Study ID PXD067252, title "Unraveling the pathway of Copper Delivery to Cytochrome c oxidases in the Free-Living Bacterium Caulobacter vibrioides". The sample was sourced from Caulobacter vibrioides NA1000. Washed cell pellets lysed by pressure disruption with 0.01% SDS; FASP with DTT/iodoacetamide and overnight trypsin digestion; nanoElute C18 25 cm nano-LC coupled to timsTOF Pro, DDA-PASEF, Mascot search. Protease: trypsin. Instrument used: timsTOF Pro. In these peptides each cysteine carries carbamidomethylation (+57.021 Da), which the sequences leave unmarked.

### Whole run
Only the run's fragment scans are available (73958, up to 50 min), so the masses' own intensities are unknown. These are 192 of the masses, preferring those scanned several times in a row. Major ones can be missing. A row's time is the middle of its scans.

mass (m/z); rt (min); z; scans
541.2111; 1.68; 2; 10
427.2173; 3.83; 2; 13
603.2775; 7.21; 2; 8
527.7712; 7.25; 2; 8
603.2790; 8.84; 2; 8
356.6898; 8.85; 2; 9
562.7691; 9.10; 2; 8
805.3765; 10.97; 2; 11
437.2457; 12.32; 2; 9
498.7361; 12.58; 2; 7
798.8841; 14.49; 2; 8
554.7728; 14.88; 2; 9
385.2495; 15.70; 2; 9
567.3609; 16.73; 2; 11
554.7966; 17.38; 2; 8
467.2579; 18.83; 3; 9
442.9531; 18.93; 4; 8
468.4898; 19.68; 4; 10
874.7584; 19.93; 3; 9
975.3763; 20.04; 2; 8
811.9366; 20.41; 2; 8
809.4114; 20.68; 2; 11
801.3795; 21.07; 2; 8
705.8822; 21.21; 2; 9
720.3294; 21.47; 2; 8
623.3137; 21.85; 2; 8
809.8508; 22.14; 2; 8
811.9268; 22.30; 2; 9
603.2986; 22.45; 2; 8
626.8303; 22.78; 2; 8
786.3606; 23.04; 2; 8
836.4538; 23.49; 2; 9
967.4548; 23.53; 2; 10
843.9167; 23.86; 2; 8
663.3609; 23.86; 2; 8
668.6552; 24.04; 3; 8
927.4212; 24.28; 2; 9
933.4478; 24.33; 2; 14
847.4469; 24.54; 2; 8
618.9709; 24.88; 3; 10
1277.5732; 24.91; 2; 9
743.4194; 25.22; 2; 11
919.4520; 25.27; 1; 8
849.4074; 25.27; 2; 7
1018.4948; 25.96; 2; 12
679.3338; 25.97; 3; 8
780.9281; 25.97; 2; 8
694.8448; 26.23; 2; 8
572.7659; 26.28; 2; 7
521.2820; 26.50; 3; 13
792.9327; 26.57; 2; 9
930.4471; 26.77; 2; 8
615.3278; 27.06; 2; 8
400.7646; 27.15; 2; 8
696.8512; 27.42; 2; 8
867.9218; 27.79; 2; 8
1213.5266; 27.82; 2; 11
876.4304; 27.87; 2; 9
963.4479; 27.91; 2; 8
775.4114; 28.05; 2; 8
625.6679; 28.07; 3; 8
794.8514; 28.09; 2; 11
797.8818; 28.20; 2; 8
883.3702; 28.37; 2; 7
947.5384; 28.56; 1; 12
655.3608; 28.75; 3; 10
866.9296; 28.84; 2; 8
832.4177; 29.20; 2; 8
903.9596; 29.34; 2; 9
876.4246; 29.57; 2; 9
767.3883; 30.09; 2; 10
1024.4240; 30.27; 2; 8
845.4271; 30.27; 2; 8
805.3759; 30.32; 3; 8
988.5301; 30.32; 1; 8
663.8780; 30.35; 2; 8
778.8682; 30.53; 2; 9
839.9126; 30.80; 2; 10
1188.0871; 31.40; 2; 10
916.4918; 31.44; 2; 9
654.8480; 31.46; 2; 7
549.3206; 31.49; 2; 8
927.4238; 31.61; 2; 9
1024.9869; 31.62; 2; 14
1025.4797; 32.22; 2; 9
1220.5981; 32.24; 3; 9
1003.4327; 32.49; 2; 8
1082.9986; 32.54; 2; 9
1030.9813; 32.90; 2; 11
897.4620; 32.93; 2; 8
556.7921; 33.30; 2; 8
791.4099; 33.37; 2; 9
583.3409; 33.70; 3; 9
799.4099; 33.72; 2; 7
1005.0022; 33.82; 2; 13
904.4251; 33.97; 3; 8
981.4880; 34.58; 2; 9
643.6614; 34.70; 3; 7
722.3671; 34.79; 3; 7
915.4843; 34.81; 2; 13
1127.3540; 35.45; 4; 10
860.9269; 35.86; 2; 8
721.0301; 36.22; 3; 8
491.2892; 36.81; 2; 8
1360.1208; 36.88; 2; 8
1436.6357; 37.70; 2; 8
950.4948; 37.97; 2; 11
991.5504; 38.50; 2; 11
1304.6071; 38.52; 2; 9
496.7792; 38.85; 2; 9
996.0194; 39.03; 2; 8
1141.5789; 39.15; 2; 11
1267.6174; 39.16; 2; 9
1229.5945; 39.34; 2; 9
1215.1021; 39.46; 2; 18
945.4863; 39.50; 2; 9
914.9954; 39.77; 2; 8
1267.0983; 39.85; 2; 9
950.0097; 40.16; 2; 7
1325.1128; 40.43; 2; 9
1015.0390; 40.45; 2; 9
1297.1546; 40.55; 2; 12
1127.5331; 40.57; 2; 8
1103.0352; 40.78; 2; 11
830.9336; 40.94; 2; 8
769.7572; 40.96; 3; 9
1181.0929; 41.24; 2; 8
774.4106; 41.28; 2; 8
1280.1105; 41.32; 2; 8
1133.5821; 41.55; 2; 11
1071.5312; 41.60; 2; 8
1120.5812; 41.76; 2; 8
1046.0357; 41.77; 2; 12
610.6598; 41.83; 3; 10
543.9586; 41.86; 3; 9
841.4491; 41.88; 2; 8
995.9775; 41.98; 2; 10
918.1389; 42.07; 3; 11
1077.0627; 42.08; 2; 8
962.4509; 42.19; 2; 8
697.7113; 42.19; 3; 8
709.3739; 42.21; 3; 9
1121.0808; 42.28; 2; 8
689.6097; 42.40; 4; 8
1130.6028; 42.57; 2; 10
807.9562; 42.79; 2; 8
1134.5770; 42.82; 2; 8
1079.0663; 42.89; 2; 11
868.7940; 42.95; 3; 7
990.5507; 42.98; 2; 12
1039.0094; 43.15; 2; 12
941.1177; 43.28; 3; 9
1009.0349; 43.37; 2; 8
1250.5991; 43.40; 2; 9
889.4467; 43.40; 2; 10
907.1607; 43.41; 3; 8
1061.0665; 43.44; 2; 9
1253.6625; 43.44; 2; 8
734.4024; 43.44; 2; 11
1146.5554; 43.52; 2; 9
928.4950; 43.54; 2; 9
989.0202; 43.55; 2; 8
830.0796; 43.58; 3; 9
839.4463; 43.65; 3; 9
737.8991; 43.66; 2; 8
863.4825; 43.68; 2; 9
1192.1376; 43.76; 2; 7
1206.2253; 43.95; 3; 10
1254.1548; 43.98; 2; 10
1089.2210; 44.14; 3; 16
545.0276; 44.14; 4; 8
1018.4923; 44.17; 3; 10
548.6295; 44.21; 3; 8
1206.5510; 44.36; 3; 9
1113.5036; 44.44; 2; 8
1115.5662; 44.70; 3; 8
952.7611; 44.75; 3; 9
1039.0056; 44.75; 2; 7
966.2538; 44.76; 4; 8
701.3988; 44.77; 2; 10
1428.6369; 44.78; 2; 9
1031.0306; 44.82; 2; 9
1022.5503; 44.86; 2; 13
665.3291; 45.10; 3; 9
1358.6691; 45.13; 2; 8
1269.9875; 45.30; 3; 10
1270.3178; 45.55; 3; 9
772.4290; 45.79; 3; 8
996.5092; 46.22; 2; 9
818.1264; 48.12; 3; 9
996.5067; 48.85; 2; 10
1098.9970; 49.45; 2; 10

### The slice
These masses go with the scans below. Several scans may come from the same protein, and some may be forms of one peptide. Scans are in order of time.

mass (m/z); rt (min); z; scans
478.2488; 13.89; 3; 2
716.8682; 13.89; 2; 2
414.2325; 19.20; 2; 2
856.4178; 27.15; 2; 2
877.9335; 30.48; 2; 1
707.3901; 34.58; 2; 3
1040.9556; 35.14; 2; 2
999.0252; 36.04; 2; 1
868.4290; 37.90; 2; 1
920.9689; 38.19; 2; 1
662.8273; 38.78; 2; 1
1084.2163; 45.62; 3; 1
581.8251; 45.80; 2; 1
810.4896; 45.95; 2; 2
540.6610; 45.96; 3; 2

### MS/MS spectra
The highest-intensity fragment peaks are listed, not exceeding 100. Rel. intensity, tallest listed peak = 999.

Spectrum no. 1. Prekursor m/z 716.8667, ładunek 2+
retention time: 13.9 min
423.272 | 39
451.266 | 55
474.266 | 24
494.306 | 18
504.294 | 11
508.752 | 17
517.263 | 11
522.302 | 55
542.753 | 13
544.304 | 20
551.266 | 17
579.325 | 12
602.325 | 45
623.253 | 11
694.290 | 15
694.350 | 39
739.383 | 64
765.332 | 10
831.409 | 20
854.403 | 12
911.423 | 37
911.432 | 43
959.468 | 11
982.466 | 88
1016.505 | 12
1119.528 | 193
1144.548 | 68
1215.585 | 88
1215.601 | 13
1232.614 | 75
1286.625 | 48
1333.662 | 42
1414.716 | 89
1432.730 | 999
Best hit: VTIHAGDHGAGQAAK
Confidence in the match: almost certain, 99%
Protein: 3-hydroxyisobutyrate dehydrogenase (CCNA_01416, A0A0H3C9B4)
Annotated peaks: 423.272 is a_4; 451.266 is b_4; 474.266 is y_5; 494.306 is a_5; 504.294 is b_5-H2O; 508.752 is b_11^2+; 522.302 is b_5; 551.266 is y_12-H2O^2+; 579.325 is b_6; 602.325 is y_7; 694.350 is b_7; 739.383 is y_8; 831.409 is b_8; 854.403 is y_9; 911.432 is y_10; 959.468 is b_10; 982.466 is y_11; 1119.528 is y_12; 1144.548 is b_12; 1215.585 is b_13; 1232.614 is y_13; 1286.625 is b_14; 1333.662 is y_14; 1432.730 is prec

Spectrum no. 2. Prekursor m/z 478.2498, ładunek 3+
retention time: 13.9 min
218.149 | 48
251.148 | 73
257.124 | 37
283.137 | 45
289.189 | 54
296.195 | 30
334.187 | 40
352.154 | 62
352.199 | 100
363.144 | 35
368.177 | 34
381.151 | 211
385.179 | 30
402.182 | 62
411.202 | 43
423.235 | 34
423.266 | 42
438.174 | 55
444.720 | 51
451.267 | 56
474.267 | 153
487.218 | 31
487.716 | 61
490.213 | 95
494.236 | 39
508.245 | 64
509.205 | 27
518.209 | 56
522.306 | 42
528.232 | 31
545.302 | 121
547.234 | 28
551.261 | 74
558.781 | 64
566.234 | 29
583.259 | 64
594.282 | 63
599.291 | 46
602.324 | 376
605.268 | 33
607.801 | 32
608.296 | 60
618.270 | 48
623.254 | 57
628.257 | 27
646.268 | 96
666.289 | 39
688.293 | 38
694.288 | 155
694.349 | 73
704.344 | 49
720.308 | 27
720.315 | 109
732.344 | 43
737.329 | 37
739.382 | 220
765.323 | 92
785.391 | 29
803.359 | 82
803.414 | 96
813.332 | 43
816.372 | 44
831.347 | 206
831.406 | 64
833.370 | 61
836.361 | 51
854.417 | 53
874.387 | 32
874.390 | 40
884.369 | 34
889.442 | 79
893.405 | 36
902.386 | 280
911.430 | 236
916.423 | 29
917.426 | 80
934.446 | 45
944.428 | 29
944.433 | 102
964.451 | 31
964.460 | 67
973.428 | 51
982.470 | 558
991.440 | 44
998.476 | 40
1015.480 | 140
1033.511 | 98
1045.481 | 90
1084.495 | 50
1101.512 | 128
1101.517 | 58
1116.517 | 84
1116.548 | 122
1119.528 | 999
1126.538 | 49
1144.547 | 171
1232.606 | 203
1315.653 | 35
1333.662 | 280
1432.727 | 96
Same neutral mass as scan 1, at another charge and at about the same time. Shared peaks include that scan's y_7, y_8, y_9, y_10, y_11, y_12, y_13 and y_14.
Best hit: VTIHAGDHGAGQAAK
Confidence in the match: almost certain, 99%
Protein: 3-hydroxyisobutyrate dehydrogenase (CCNA_01416, A0A0H3C9B4)
Annotated peaks: 218.149 is y_2; 251.148 is int IH; 257.124 is int AGQ; 289.189 is y_3; 296.195 is b_3-H2O; 334.187 is int TIH-H2O; 352.199 is int TIH; 381.151 is int HAGD; 423.235 is int TIHA; 444.720 is b_9^2+; 451.267 is b_4; 474.267 is y_5; 522.306 is b_5; 545.302 is y_6; 551.261 is y_12-H2O^2+; 599.291 is b_13-H2O^2+; 602.324 is y_7; 607.801 is y_13-H2O^2+; 608.296 is b_13^2+; 694.349 is b_7; 739.382 is y_8; 803.414 is a_8; 831.406 is b_8; 854.417 is y_9; 911.430 is y_10; 964.460 is y_11-H2O; 982.470 is y_11; 998.476 is b_11-H2O; 1101.517 is y_12-H2O; 1116.548 is a_12; 1119.528 is y_12; 1126.538 is b_12-H2O; 1144.547 is b_12; 1232.606 is y_13; 1315.653 is y_14-H2O; 1333.662 is y_14; 1432.727 is prec

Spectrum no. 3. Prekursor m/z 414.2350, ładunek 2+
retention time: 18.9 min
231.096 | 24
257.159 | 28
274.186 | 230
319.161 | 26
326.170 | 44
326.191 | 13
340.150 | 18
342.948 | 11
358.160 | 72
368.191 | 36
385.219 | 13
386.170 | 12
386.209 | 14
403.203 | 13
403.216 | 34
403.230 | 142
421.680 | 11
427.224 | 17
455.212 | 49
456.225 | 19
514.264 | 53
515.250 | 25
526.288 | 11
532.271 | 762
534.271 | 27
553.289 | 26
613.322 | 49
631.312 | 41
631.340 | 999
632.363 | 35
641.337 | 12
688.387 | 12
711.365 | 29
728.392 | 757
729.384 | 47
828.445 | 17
Best hit: VPVEEVR
Confidence in the match: almost certain, 99%
Protein: Succinyl-diaminopimelate desuccinylase (dapE, B8GYE7)
Annotated peaks: 257.159 is y_2-NH3; 274.186 is y_2; 326.170 is int PVE; 340.150 is int VEE-H2O; 358.160 is int VEE; 385.219 is y_3-H2O; 403.230 is y_3; 455.212 is int PVEE; 514.264 is y_4-H2O; 515.250 is y_4-NH3; 532.271 is y_4; 631.340 is y_5; 711.365 is y_6-NH3; 728.392 is y_6

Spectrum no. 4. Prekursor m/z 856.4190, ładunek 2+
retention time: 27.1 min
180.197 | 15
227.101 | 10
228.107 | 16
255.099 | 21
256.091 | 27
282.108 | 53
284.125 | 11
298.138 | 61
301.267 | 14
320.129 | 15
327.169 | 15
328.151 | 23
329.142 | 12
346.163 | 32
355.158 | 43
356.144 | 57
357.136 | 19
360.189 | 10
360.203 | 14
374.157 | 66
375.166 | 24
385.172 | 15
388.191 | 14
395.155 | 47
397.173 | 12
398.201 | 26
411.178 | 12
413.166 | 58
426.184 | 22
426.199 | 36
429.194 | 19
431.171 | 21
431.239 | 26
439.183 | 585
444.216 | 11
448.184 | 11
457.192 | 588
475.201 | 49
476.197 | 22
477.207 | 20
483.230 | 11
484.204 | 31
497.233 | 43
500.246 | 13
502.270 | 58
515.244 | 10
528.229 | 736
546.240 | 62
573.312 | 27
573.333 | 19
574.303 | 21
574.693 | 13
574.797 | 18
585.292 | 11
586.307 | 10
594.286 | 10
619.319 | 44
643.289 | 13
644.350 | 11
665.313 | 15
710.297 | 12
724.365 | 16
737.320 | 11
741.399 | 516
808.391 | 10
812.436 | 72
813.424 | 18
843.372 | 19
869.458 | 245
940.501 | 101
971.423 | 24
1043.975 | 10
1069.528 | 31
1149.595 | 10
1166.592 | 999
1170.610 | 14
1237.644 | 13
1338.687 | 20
Best hit: unassigned

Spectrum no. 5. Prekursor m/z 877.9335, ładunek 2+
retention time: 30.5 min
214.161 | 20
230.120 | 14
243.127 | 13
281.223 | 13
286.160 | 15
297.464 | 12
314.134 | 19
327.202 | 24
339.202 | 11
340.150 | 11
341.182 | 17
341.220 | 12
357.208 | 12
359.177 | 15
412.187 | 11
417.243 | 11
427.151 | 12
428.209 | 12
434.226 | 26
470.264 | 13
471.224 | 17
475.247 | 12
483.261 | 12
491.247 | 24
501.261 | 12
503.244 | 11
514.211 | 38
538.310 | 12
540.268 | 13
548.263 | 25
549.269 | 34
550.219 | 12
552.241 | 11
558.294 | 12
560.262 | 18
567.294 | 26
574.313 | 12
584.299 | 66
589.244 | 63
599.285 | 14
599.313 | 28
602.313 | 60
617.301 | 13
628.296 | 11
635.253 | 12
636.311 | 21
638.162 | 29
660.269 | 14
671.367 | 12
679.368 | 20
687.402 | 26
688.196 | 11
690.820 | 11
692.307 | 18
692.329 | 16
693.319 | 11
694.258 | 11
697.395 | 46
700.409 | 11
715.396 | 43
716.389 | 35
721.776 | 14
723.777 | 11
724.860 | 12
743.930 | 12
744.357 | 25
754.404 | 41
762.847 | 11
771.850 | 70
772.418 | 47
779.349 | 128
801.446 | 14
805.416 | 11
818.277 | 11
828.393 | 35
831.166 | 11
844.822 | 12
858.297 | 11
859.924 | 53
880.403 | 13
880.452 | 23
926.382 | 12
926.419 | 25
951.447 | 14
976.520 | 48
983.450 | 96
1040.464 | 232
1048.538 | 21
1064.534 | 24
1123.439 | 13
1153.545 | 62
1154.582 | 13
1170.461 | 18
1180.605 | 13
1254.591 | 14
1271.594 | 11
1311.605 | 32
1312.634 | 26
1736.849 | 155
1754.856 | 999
Best hit: VLGSSGTLGGFSGSGGGETK
Confidence in the match: almost certain, 99%
Protein: methylated-DNA--[protein]-cysteine S-methyltransferase (CCNA_00696, A0A0H3C4E5)
Annotated peaks: 339.202 is b_4-H2O; 357.208 is b_4; 434.226 is y_4; 483.261 is b_6-H2O; 491.247 is y_5; 501.261 is b_6; 548.263 is y_6; 584.299 is b_7-H2O; 602.313 is b_7; 617.301 is y_7-H2O; 687.402 is a_8; 690.820 is y_16-H2O^2+; 692.329 is y_8; 697.395 is b_8-H2O; 715.396 is b_8; 754.404 is b_9-H2O; 762.847 is y_18-H2O^2+; 771.850 is y_18^2+; 772.418 is b_9; 779.349 is y_9; 828.393 is y_19^2+; 926.419 is y_10; 976.520 is b_11; 983.450 is y_11; 1040.464 is y_12; 1153.545 is y_13; 1254.591 is y_14; 1311.605 is y_15; 1754.856 is prec

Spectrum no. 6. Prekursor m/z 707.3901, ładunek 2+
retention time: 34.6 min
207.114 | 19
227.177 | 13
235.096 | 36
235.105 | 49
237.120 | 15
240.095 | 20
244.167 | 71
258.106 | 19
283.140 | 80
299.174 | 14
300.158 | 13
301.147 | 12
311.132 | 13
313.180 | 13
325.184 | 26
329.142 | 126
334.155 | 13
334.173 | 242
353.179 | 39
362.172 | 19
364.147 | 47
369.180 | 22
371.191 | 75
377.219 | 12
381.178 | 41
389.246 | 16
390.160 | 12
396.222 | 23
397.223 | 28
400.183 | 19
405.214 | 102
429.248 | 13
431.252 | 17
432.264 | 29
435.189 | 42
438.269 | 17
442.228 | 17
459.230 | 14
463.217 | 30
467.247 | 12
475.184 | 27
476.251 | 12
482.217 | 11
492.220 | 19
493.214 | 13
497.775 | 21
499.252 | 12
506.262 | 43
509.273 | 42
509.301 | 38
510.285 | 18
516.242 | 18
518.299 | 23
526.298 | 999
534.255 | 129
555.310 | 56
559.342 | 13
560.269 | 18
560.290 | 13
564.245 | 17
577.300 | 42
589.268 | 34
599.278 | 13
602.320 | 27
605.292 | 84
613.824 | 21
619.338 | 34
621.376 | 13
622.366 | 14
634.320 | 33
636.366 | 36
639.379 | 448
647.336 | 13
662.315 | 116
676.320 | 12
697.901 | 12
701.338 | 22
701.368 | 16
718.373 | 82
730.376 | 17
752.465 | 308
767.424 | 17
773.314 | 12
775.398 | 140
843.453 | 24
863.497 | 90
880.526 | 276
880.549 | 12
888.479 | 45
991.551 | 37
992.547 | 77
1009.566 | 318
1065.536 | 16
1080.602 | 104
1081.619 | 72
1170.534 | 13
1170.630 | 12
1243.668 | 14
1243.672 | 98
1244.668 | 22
Best hit: AVYAEQILPNAPK
Confidence in the match: almost certain, 99%
Protein: 3-hydroxyisobutyrate dehydrogenase (CCNA_01416, A0A0H3C9B4)
Annotated peaks: 227.177 is int IL; 240.095 is int EQ-H2O; 244.167 is y_2; 258.106 is int EQ; 283.140 is int PNA; 325.184 is int LPN; 334.173 is b_3; 353.179 is int EQI-H2O; 371.191 is int EQI; 377.219 is a_4; 396.222 is int LPNA; 405.214 is b_4; 429.248 is y_4; 438.269 is int ILPN; 442.228 is int AEQI; 463.217 is int VYAE; 506.262 is a_5; 509.273 is y_5-NH3; 516.242 is b_5-H2O; 526.298 is y_5; 534.255 is b_5; 613.824 is y_11-NH3^2+; 634.320 is a_6; 639.379 is y_6; 662.315 is b_6; 752.465 is y_7; 775.398 is b_7; 863.497 is y_8-NH3; 880.526 is y_8; 888.479 is b_8; 991.551 is y_9-H2O; 992.547 is y_9-NH3; 1009.566 is y_9; 1080.602 is y_10; 1243.668 is y_11

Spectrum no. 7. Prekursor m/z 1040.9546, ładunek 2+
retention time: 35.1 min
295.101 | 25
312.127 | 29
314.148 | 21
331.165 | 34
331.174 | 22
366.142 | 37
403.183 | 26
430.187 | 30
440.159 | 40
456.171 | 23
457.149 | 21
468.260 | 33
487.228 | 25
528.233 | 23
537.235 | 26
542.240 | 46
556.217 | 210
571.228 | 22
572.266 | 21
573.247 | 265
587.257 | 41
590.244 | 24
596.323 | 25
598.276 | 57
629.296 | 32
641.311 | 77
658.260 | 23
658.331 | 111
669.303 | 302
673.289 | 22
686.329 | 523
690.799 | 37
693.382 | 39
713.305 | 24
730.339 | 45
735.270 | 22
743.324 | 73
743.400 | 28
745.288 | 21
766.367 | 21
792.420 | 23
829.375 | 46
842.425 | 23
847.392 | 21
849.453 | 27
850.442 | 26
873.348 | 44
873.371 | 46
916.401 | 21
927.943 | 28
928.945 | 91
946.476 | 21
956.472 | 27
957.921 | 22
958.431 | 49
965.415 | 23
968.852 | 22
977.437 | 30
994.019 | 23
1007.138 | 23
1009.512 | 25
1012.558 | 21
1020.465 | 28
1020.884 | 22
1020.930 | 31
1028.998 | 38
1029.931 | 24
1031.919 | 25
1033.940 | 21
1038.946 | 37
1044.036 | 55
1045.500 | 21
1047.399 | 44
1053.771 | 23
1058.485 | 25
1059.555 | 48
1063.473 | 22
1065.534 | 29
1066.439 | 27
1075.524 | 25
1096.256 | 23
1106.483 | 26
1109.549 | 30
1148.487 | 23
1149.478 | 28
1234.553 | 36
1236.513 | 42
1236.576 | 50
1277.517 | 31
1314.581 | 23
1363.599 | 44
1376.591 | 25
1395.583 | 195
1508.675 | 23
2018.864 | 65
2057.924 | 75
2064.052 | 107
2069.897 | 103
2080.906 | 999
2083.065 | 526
Best hit: ANGCAVIPCYEDEAGDLAR
Confidence in the match: about even, 60%
Alternative assignments: anything else - about even, 40%
Protein: DNA-directed DNA polymerase (CCNA_03867, A0A0H3CCP5), if the peptide is right
Annotated peaks: 456.171 is b_5-H2O; 457.149 is b_5-NH3; 556.217 is b_6-NH3; 573.247 is b_6; 669.303 is b_7-NH3; 686.329 is b_7; 766.367 is b_8-NH3; 829.375 is y_8-NH3; 1106.483 is b_10; 1395.583 is y_12; 1508.675 is y_13; 2080.906 is prec

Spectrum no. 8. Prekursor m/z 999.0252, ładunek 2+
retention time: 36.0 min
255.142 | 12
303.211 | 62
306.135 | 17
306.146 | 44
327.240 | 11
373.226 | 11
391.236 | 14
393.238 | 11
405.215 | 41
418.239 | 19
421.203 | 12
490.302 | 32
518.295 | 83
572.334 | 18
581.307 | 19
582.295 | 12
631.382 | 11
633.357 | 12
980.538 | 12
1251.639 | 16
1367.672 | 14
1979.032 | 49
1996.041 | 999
Best hit: YAAIVIDANSGEVLYDKR
Confidence in the match: highly likely, 90%
Protein: D-alanyl-D-alanine serine-type carboxypeptidase CrbA (crbA, A0A0H3C8K5)
Annotated peaks: 303.211 is y_2; 306.146 is b_3; 418.239 is y_3; 490.302 is a_5; 518.295 is b_5; 581.307 is y_4; 582.295 is y_10-NH3^2+; 631.382 is b_6; 1251.639 is y_11

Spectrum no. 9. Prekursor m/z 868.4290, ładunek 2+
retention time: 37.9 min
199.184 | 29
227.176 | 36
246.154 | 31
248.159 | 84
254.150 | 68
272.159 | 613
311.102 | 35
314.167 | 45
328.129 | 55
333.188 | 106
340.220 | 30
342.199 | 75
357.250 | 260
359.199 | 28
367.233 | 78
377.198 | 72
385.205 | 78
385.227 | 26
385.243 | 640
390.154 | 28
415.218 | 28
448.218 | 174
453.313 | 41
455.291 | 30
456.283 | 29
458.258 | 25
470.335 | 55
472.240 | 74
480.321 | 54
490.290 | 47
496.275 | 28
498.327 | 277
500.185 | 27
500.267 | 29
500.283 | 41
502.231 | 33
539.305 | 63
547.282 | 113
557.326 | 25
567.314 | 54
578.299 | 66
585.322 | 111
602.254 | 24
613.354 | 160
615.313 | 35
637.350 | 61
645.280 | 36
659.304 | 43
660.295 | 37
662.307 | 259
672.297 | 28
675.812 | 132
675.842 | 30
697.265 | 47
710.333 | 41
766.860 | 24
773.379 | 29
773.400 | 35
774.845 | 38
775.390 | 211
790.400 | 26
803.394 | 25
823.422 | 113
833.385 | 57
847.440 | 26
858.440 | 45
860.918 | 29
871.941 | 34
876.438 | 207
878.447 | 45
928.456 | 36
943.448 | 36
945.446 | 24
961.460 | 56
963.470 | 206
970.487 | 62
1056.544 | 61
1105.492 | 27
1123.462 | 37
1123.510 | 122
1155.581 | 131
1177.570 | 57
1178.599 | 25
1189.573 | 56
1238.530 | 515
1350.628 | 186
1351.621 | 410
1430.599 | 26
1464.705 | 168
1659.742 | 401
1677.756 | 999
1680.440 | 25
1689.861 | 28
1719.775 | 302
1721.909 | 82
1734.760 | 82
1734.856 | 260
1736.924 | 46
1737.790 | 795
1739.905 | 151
Best hit: SALLIDCSTIDVDSAR
Confidence in the match: almost certain, 99%
Protein: 3-hydroxyisobutyrate dehydrogenase (CCNA_01416, A0A0H3C9B4)
Annotated peaks: 227.176 is int LL; 246.154 is y_2; 254.150 is b_3-H2O; 272.159 is b_3; 333.188 is y_3; 342.199 is int LID; 357.250 is a_4; 367.233 is b_4-H2O; 385.243 is b_4; 448.218 is y_4; 470.335 is a_5; 480.321 is b_5-H2O; 498.327 is b_5; 502.231 is int LIDC; 547.282 is y_5; 613.354 is b_6; 645.280 is y_6-NH3; 662.307 is y_6; 773.379 is b_7; 775.390 is y_7; 858.440 is y_8-H2O; 876.438 is y_8; 943.448 is b_9-H2O; 961.460 is b_9; 963.470 is y_9; 1056.544 is b_10-H2O; 1105.492 is y_10-H2O; 1123.510 is y_10; 1189.573 is b_11; 1238.530 is y_11; 1351.621 is y_12; 1464.705 is y_13

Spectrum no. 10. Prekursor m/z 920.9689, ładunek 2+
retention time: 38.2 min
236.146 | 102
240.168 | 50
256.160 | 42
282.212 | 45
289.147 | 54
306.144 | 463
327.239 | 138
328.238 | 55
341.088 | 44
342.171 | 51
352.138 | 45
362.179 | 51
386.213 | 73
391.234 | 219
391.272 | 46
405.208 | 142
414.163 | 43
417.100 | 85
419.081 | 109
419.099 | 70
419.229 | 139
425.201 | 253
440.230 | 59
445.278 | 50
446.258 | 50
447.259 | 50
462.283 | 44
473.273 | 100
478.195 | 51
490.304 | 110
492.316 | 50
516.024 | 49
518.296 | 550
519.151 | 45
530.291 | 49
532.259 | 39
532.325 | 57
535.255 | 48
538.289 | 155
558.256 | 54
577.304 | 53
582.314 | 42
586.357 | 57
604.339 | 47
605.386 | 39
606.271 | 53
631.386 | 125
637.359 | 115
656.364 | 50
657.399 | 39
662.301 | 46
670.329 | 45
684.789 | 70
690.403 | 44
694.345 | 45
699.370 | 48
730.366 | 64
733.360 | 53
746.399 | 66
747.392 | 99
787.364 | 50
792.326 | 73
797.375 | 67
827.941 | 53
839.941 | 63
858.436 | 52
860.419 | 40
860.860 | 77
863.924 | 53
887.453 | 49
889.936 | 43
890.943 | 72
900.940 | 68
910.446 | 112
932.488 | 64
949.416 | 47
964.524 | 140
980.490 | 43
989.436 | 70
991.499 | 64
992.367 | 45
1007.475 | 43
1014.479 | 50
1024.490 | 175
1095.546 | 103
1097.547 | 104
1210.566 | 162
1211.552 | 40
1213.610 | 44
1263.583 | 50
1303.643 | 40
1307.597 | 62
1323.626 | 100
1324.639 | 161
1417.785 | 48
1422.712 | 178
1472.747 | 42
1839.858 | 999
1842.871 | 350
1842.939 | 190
Against scan 8, this peptide measures about 156.11 Da lighter. Recurring here: scan 8's b_3, b_5 and b_6. Moved by the same mass: that scan's y_4 to 425.201 (y_3 here), y_11 to 1095.546 (y_10 here).
Best hit: YAAIVIDANSGEVLYDK
Confidence in the match: almost certain, 99%
Protein: D-alanyl-D-alanine serine-type carboxypeptidase CrbA (crbA, A0A0H3C8K5)
Annotated peaks: 306.144 is b_3; 391.234 is a_4; 419.229 is b_4; 425.201 is y_3; 490.304 is a_5; 518.296 is b_5; 538.289 is y_4; 631.386 is b_6; 637.359 is y_5; 746.399 is b_7; 910.446 is y_8; 1007.475 is y_9-NH3; 1024.490 is y_9; 1095.546 is y_10; 1210.566 is y_11; 1303.643 is b_13; 1323.626 is y_12; 1324.639 is y_12 13C; 1422.712 is y_13

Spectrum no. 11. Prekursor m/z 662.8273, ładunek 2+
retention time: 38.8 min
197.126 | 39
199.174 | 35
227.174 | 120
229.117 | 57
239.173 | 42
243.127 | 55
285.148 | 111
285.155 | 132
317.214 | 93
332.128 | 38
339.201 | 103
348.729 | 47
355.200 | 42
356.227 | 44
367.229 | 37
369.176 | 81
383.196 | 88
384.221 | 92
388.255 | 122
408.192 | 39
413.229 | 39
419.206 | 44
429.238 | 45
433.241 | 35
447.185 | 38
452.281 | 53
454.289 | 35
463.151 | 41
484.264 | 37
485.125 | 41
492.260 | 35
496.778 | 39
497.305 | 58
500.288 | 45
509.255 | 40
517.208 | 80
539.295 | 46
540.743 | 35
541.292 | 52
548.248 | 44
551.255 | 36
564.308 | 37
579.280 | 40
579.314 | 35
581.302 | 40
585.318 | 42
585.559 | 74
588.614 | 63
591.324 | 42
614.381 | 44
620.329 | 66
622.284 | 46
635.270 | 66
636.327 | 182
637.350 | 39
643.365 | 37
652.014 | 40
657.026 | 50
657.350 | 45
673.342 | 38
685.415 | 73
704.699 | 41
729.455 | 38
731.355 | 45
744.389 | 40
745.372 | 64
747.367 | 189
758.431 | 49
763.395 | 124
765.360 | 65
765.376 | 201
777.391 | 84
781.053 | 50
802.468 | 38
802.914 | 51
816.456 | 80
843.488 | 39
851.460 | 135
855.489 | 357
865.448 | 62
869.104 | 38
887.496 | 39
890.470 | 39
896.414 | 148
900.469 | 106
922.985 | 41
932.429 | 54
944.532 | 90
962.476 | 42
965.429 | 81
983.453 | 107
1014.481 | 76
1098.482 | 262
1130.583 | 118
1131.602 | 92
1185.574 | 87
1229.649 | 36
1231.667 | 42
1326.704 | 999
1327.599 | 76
Best hit: LLDSMEGFDGLK
Confidence in the match: almost certain, 99%
Protein: D-alanyl-D-alanine serine-type carboxypeptidase CrbA (crbA, A0A0H3C8K5)
Annotated peaks: 227.174 is b_2; 317.214 is y_3; 383.196 is y_7^2+; 429.238 is b_4; 463.151 is int DSME; 540.743 is y_10-H2O^2+; 579.314 is y_5; 636.327 is y_6; 747.367 is y_7-H2O; 765.376 is y_7; 896.414 is y_8; 965.429 is y_9-H2O; 983.453 is y_9; 1098.482 is y_10

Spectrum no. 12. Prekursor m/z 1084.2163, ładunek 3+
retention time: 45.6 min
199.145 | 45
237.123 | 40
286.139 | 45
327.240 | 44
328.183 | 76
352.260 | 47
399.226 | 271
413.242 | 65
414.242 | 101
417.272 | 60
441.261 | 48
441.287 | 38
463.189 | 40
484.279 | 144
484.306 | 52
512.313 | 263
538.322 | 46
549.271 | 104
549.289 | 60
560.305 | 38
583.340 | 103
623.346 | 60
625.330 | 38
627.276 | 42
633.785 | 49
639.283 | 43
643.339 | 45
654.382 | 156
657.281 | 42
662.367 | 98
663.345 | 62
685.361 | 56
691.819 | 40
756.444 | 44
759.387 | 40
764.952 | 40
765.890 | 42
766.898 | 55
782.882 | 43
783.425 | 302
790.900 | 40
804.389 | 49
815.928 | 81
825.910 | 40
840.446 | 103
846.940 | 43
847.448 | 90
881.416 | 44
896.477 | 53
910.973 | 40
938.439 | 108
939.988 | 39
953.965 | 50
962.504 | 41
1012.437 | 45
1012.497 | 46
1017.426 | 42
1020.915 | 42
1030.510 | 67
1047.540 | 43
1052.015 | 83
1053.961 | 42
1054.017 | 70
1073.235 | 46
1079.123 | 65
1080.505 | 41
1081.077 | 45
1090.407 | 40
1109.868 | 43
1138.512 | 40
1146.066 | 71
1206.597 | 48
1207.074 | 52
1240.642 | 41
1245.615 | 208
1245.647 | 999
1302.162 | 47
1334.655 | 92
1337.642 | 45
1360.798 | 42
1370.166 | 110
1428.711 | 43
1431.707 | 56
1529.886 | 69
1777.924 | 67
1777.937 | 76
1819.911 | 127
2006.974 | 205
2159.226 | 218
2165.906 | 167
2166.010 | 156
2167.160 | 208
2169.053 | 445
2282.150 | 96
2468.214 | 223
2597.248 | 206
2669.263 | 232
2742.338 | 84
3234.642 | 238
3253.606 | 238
Best hit: VVEALAAEGEIIDHCIVGEPTSANLLGDMVK
Confidence in the match: almost certain, 99%
Protein: Succinyl-diaminopimelate desuccinylase (dapE, B8GYE7)
Annotated peaks: 199.145 is b_2; 286.139 is int VGE; 328.183 is b_3; 399.226 is b_4; 413.242 is int VEAL; 512.313 is b_5; 549.271 is y_5; 583.340 is b_6; 654.382 is b_7; 662.367 is y_6; 765.890 is y_15^2+; 783.425 is b_8; 804.389 is b_15^2+; 840.446 is b_9; 1030.510 is y_10-NH3; 1047.540 is y_10; 1052.015 is b_20^2+; 1146.066 is b_22^2+; 1245.647 is y_12; 1334.655 is y_25^2+; 1370.166 is y_26^2+; 1428.711 is b_28-H2O^2+; 1431.707 is y_14; 1819.911 is b_17; 2169.053 is y_20; 2282.150 is y_21; 2468.214 is y_23; 2597.248 is y_24; 2742.338 is b_27-NH3

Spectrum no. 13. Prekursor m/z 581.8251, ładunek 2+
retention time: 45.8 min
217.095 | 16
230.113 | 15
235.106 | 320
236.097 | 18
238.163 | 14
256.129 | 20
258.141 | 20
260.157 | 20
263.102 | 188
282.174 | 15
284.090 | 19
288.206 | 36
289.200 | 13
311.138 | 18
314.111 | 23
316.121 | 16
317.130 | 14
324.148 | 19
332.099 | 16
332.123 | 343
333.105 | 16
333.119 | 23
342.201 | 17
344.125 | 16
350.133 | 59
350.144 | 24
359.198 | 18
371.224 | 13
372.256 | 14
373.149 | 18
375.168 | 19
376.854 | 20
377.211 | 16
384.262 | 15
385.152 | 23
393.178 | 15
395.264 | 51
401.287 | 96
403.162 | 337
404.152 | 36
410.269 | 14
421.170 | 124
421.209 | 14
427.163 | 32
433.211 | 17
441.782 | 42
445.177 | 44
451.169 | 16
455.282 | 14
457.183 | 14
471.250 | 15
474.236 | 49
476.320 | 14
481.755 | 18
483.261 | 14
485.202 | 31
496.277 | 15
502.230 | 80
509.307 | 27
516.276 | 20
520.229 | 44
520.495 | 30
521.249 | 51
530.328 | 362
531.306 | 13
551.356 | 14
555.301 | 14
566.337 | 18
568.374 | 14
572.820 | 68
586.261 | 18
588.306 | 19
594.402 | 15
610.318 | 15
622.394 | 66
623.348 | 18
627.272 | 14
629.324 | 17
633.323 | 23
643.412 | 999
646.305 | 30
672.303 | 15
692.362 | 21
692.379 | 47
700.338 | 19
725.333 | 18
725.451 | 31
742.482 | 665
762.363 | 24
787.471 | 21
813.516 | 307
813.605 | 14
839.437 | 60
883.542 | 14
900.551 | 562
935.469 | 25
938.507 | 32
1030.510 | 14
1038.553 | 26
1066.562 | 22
Best hit: DFSAVIELLR
Confidence in the match: almost certain, 99%
Protein: 3-hydroxyisobutyrate dehydrogenase (CCNA_01416, A0A0H3C9B4)
Annotated peaks: 235.106 is a_2; 263.102 is b_2; 332.123 is b_3-H2O; 342.201 is int VIE; 350.133 is b_3; 384.262 is y_3-NH3; 393.178 is a_4; 401.287 is y_3; 403.162 is b_4-H2O; 421.170 is b_4; 455.282 is int VIEL; 502.230 is b_5-H2O; 530.328 is y_4; 572.820 is prec-H2O^2+; 633.323 is b_6; 643.412 is y_5; 725.451 is y_6-NH3; 742.482 is y_6; 762.363 is b_7; 813.516 is y_7; 900.551 is y_8

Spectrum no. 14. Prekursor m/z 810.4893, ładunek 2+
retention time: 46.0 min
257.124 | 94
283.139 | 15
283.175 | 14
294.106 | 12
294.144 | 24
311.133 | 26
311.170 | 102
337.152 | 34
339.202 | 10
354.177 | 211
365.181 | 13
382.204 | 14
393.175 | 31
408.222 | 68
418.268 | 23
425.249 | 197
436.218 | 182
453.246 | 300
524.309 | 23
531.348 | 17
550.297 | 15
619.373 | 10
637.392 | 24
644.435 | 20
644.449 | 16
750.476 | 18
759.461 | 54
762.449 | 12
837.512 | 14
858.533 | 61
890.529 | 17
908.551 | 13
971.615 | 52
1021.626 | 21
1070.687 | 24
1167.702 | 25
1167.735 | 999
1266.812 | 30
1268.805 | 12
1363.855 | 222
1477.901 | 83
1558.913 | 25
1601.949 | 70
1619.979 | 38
Best hit: AANPVPVLVDILSALK
Confidence in the match: almost certain, 99%
Protein: Succinyl-diaminopimelate desuccinylase (dapE, B8GYE7)
Annotated peaks: 257.124 is b_3; 283.139 is int ANP; 311.170 is int NPV; 337.152 is b_4-NH3; 354.177 is b_4; 408.222 is int NPVP; 418.268 is y_4; 425.249 is a_5; 436.218 is b_5-NH3; 453.246 is b_5; 524.309 is int PVLVD; 531.348 is y_5; 550.297 is b_6; 637.392 is int PVLVDI; 644.435 is y_6; 759.461 is y_7; 762.449 is b_8; 858.533 is y_8; 971.615 is y_9; 1070.687 is y_10; 1167.735 is y_11; 1266.812 is y_12; 1363.855 is y_13; 1477.901 is y_14; 1619.979 is prec

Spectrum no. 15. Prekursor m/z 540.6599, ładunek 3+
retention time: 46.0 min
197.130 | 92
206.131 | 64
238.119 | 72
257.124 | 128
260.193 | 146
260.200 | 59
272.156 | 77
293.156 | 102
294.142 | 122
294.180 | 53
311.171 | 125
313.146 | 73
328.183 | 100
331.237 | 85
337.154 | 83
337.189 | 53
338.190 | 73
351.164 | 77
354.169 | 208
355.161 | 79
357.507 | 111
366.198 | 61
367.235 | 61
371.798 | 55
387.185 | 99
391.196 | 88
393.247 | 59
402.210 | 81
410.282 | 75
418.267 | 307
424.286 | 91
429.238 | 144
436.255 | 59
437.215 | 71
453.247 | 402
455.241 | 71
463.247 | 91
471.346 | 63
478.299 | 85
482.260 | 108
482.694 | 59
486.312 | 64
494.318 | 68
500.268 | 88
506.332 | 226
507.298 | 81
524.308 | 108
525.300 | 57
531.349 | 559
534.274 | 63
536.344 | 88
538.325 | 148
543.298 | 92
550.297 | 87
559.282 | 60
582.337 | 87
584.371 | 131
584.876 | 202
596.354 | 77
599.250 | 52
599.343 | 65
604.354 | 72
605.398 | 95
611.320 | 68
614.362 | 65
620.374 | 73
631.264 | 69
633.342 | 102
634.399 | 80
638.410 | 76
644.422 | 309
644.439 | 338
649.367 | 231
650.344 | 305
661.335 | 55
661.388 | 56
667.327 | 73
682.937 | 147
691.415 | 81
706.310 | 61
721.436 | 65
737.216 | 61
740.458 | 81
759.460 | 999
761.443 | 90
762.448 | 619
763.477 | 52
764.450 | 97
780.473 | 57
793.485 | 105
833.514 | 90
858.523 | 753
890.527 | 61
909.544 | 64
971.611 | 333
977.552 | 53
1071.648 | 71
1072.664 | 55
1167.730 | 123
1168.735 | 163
The same neutral mass as scan 14, at another charge and at about the same time. The peaks in common include that scan's b_8, y_4, y_5, y_6, y_7, y_8, y_9 and y_11.
Best hit: AANPVPVLVDILSALK
Confidence in the match: almost certain, 99%
Protein: Succinyl-diaminopimelate desuccinylase (dapE, B8GYE7)
Annotated peaks: 197.130 is int PV; 257.124 is b_3; 260.200 is y_2; 294.180 is int PVP; 311.171 is int NPV; 328.183 is int LVD; 331.237 is y_3; 337.154 is b_4-NH3; 393.247 is int PVPV; 418.267 is y_4; 453.247 is b_5; 486.312 is y_9^2+; 506.332 is int PVPVL; 524.308 is int PVLVD; 531.349 is y_5; 550.297 is b_6; 584.371 is y_11^2+; 605.398 is int PVPVLV; 644.439 is y_6; 649.367 is b_7; 759.460 is y_7; 762.448 is b_8; 858.523 is y_8; 971.611 is y_9; 1167.730 is y_11; 1168.735 is y_11 13C

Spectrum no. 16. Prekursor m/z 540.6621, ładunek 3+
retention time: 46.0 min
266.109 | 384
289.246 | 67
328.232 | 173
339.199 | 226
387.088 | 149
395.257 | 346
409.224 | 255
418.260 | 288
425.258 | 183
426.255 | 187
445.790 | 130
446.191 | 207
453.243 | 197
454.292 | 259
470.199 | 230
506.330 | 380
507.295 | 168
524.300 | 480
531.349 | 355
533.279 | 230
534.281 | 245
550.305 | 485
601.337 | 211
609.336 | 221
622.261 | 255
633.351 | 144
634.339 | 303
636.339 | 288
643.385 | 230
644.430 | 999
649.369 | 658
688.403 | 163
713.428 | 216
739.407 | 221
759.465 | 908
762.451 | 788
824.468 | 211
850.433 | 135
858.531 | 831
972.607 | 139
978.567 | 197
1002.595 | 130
The same neutral mass as scan 14, in a different charge state and at about the same time. The peaks in common include that scan's b_5, b_6, b_8, y_4, y_5, y_6, y_7 and y_8.
Best hit: AANPVPVLVDILSALK
Confidence in the match: almost certain, 99%
Protein: Succinyl-diaminopimelate desuccinylase (dapE, B8GYE7)
Annotated peaks: 418.260 is y_4; 453.243 is b_5; 506.330 is int PVPVL; 531.349 is y_5; 533.279 is b_6-NH3; 550.305 is b_6; 644.430 is y_6; 649.369 is b_7; 759.465 is y_7; 762.451 is b_8; 858.531 is y_8

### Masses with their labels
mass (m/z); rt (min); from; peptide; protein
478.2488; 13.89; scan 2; VTIHAGDHGAGQAAK; 3-hydroxyisobutyrate dehydrogenase (A0A0H3C9B4)
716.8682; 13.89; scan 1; VTIHAGDHGAGQAAK; 3-hydroxyisobutyrate dehydrogenase (A0A0H3C9B4)
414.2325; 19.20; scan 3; VPVEEVR; dapE
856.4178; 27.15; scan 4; not assigned; -
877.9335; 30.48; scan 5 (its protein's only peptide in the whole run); VLGSSGTLGGFSGSGGGETK; methylated-DNA--[protein]-cysteine S-methyltransferase (A0A0H3C4E5) (rests on one peptide)
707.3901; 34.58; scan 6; AVYAEQILPNAPK; 3-hydroxyisobutyrate dehydrogenase (A0A0H3C9B4)
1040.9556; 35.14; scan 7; ANGCAVIPCYEDEAGDLAR (uncertain); DNA-directed DNA polymerase (A0A0H3CCP5), if the peptide is right
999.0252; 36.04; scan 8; YAAIVIDANSGEVLYDKR; crbA
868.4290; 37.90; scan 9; SALLIDCSTIDVDSAR; 3-hydroxyisobutyrate dehydrogenase (A0A0H3C9B4)
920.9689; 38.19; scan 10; YAAIVIDANSGEVLYDK; crbA
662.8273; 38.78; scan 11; LLDSMEGFDGLK; crbA
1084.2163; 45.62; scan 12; VVEALAAEGEIIDHCIVGEPTSANLLGDMVK; dapE
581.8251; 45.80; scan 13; DFSAVIELLR; 3-hydroxyisobutyrate dehydrogenase (A0A0H3C9B4)
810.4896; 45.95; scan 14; AANPVPVLVDILSALK; dapE
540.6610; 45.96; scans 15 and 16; AANPVPVLVDILSALK; dapE

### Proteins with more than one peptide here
- Scans 1, 2, 6, 9 and 13: 4 peptides of 3-hydroxyisobutyrate dehydrogenase (CCNA_01416, A0A0H3C9B4). These scans cover residues 73-101, 155-169 and 282-291 of its 298 residues.
- Scans 3, 12, 14, 15 and 16: 3 peptides of Succinyl-diaminopimelate desuccinylase (dapE, B8GYE7). These scans cover residues 149-179, 205-220 and 362-368 of its 386 residues.
- Scans 8, 10 and 11: 3 peptides of D-alanyl-D-alanine serine-type carboxypeptidase CrbA (crbA, A0A0H3C8K5). These scans cover residues 63-80 and 240-251 of its 451 residues.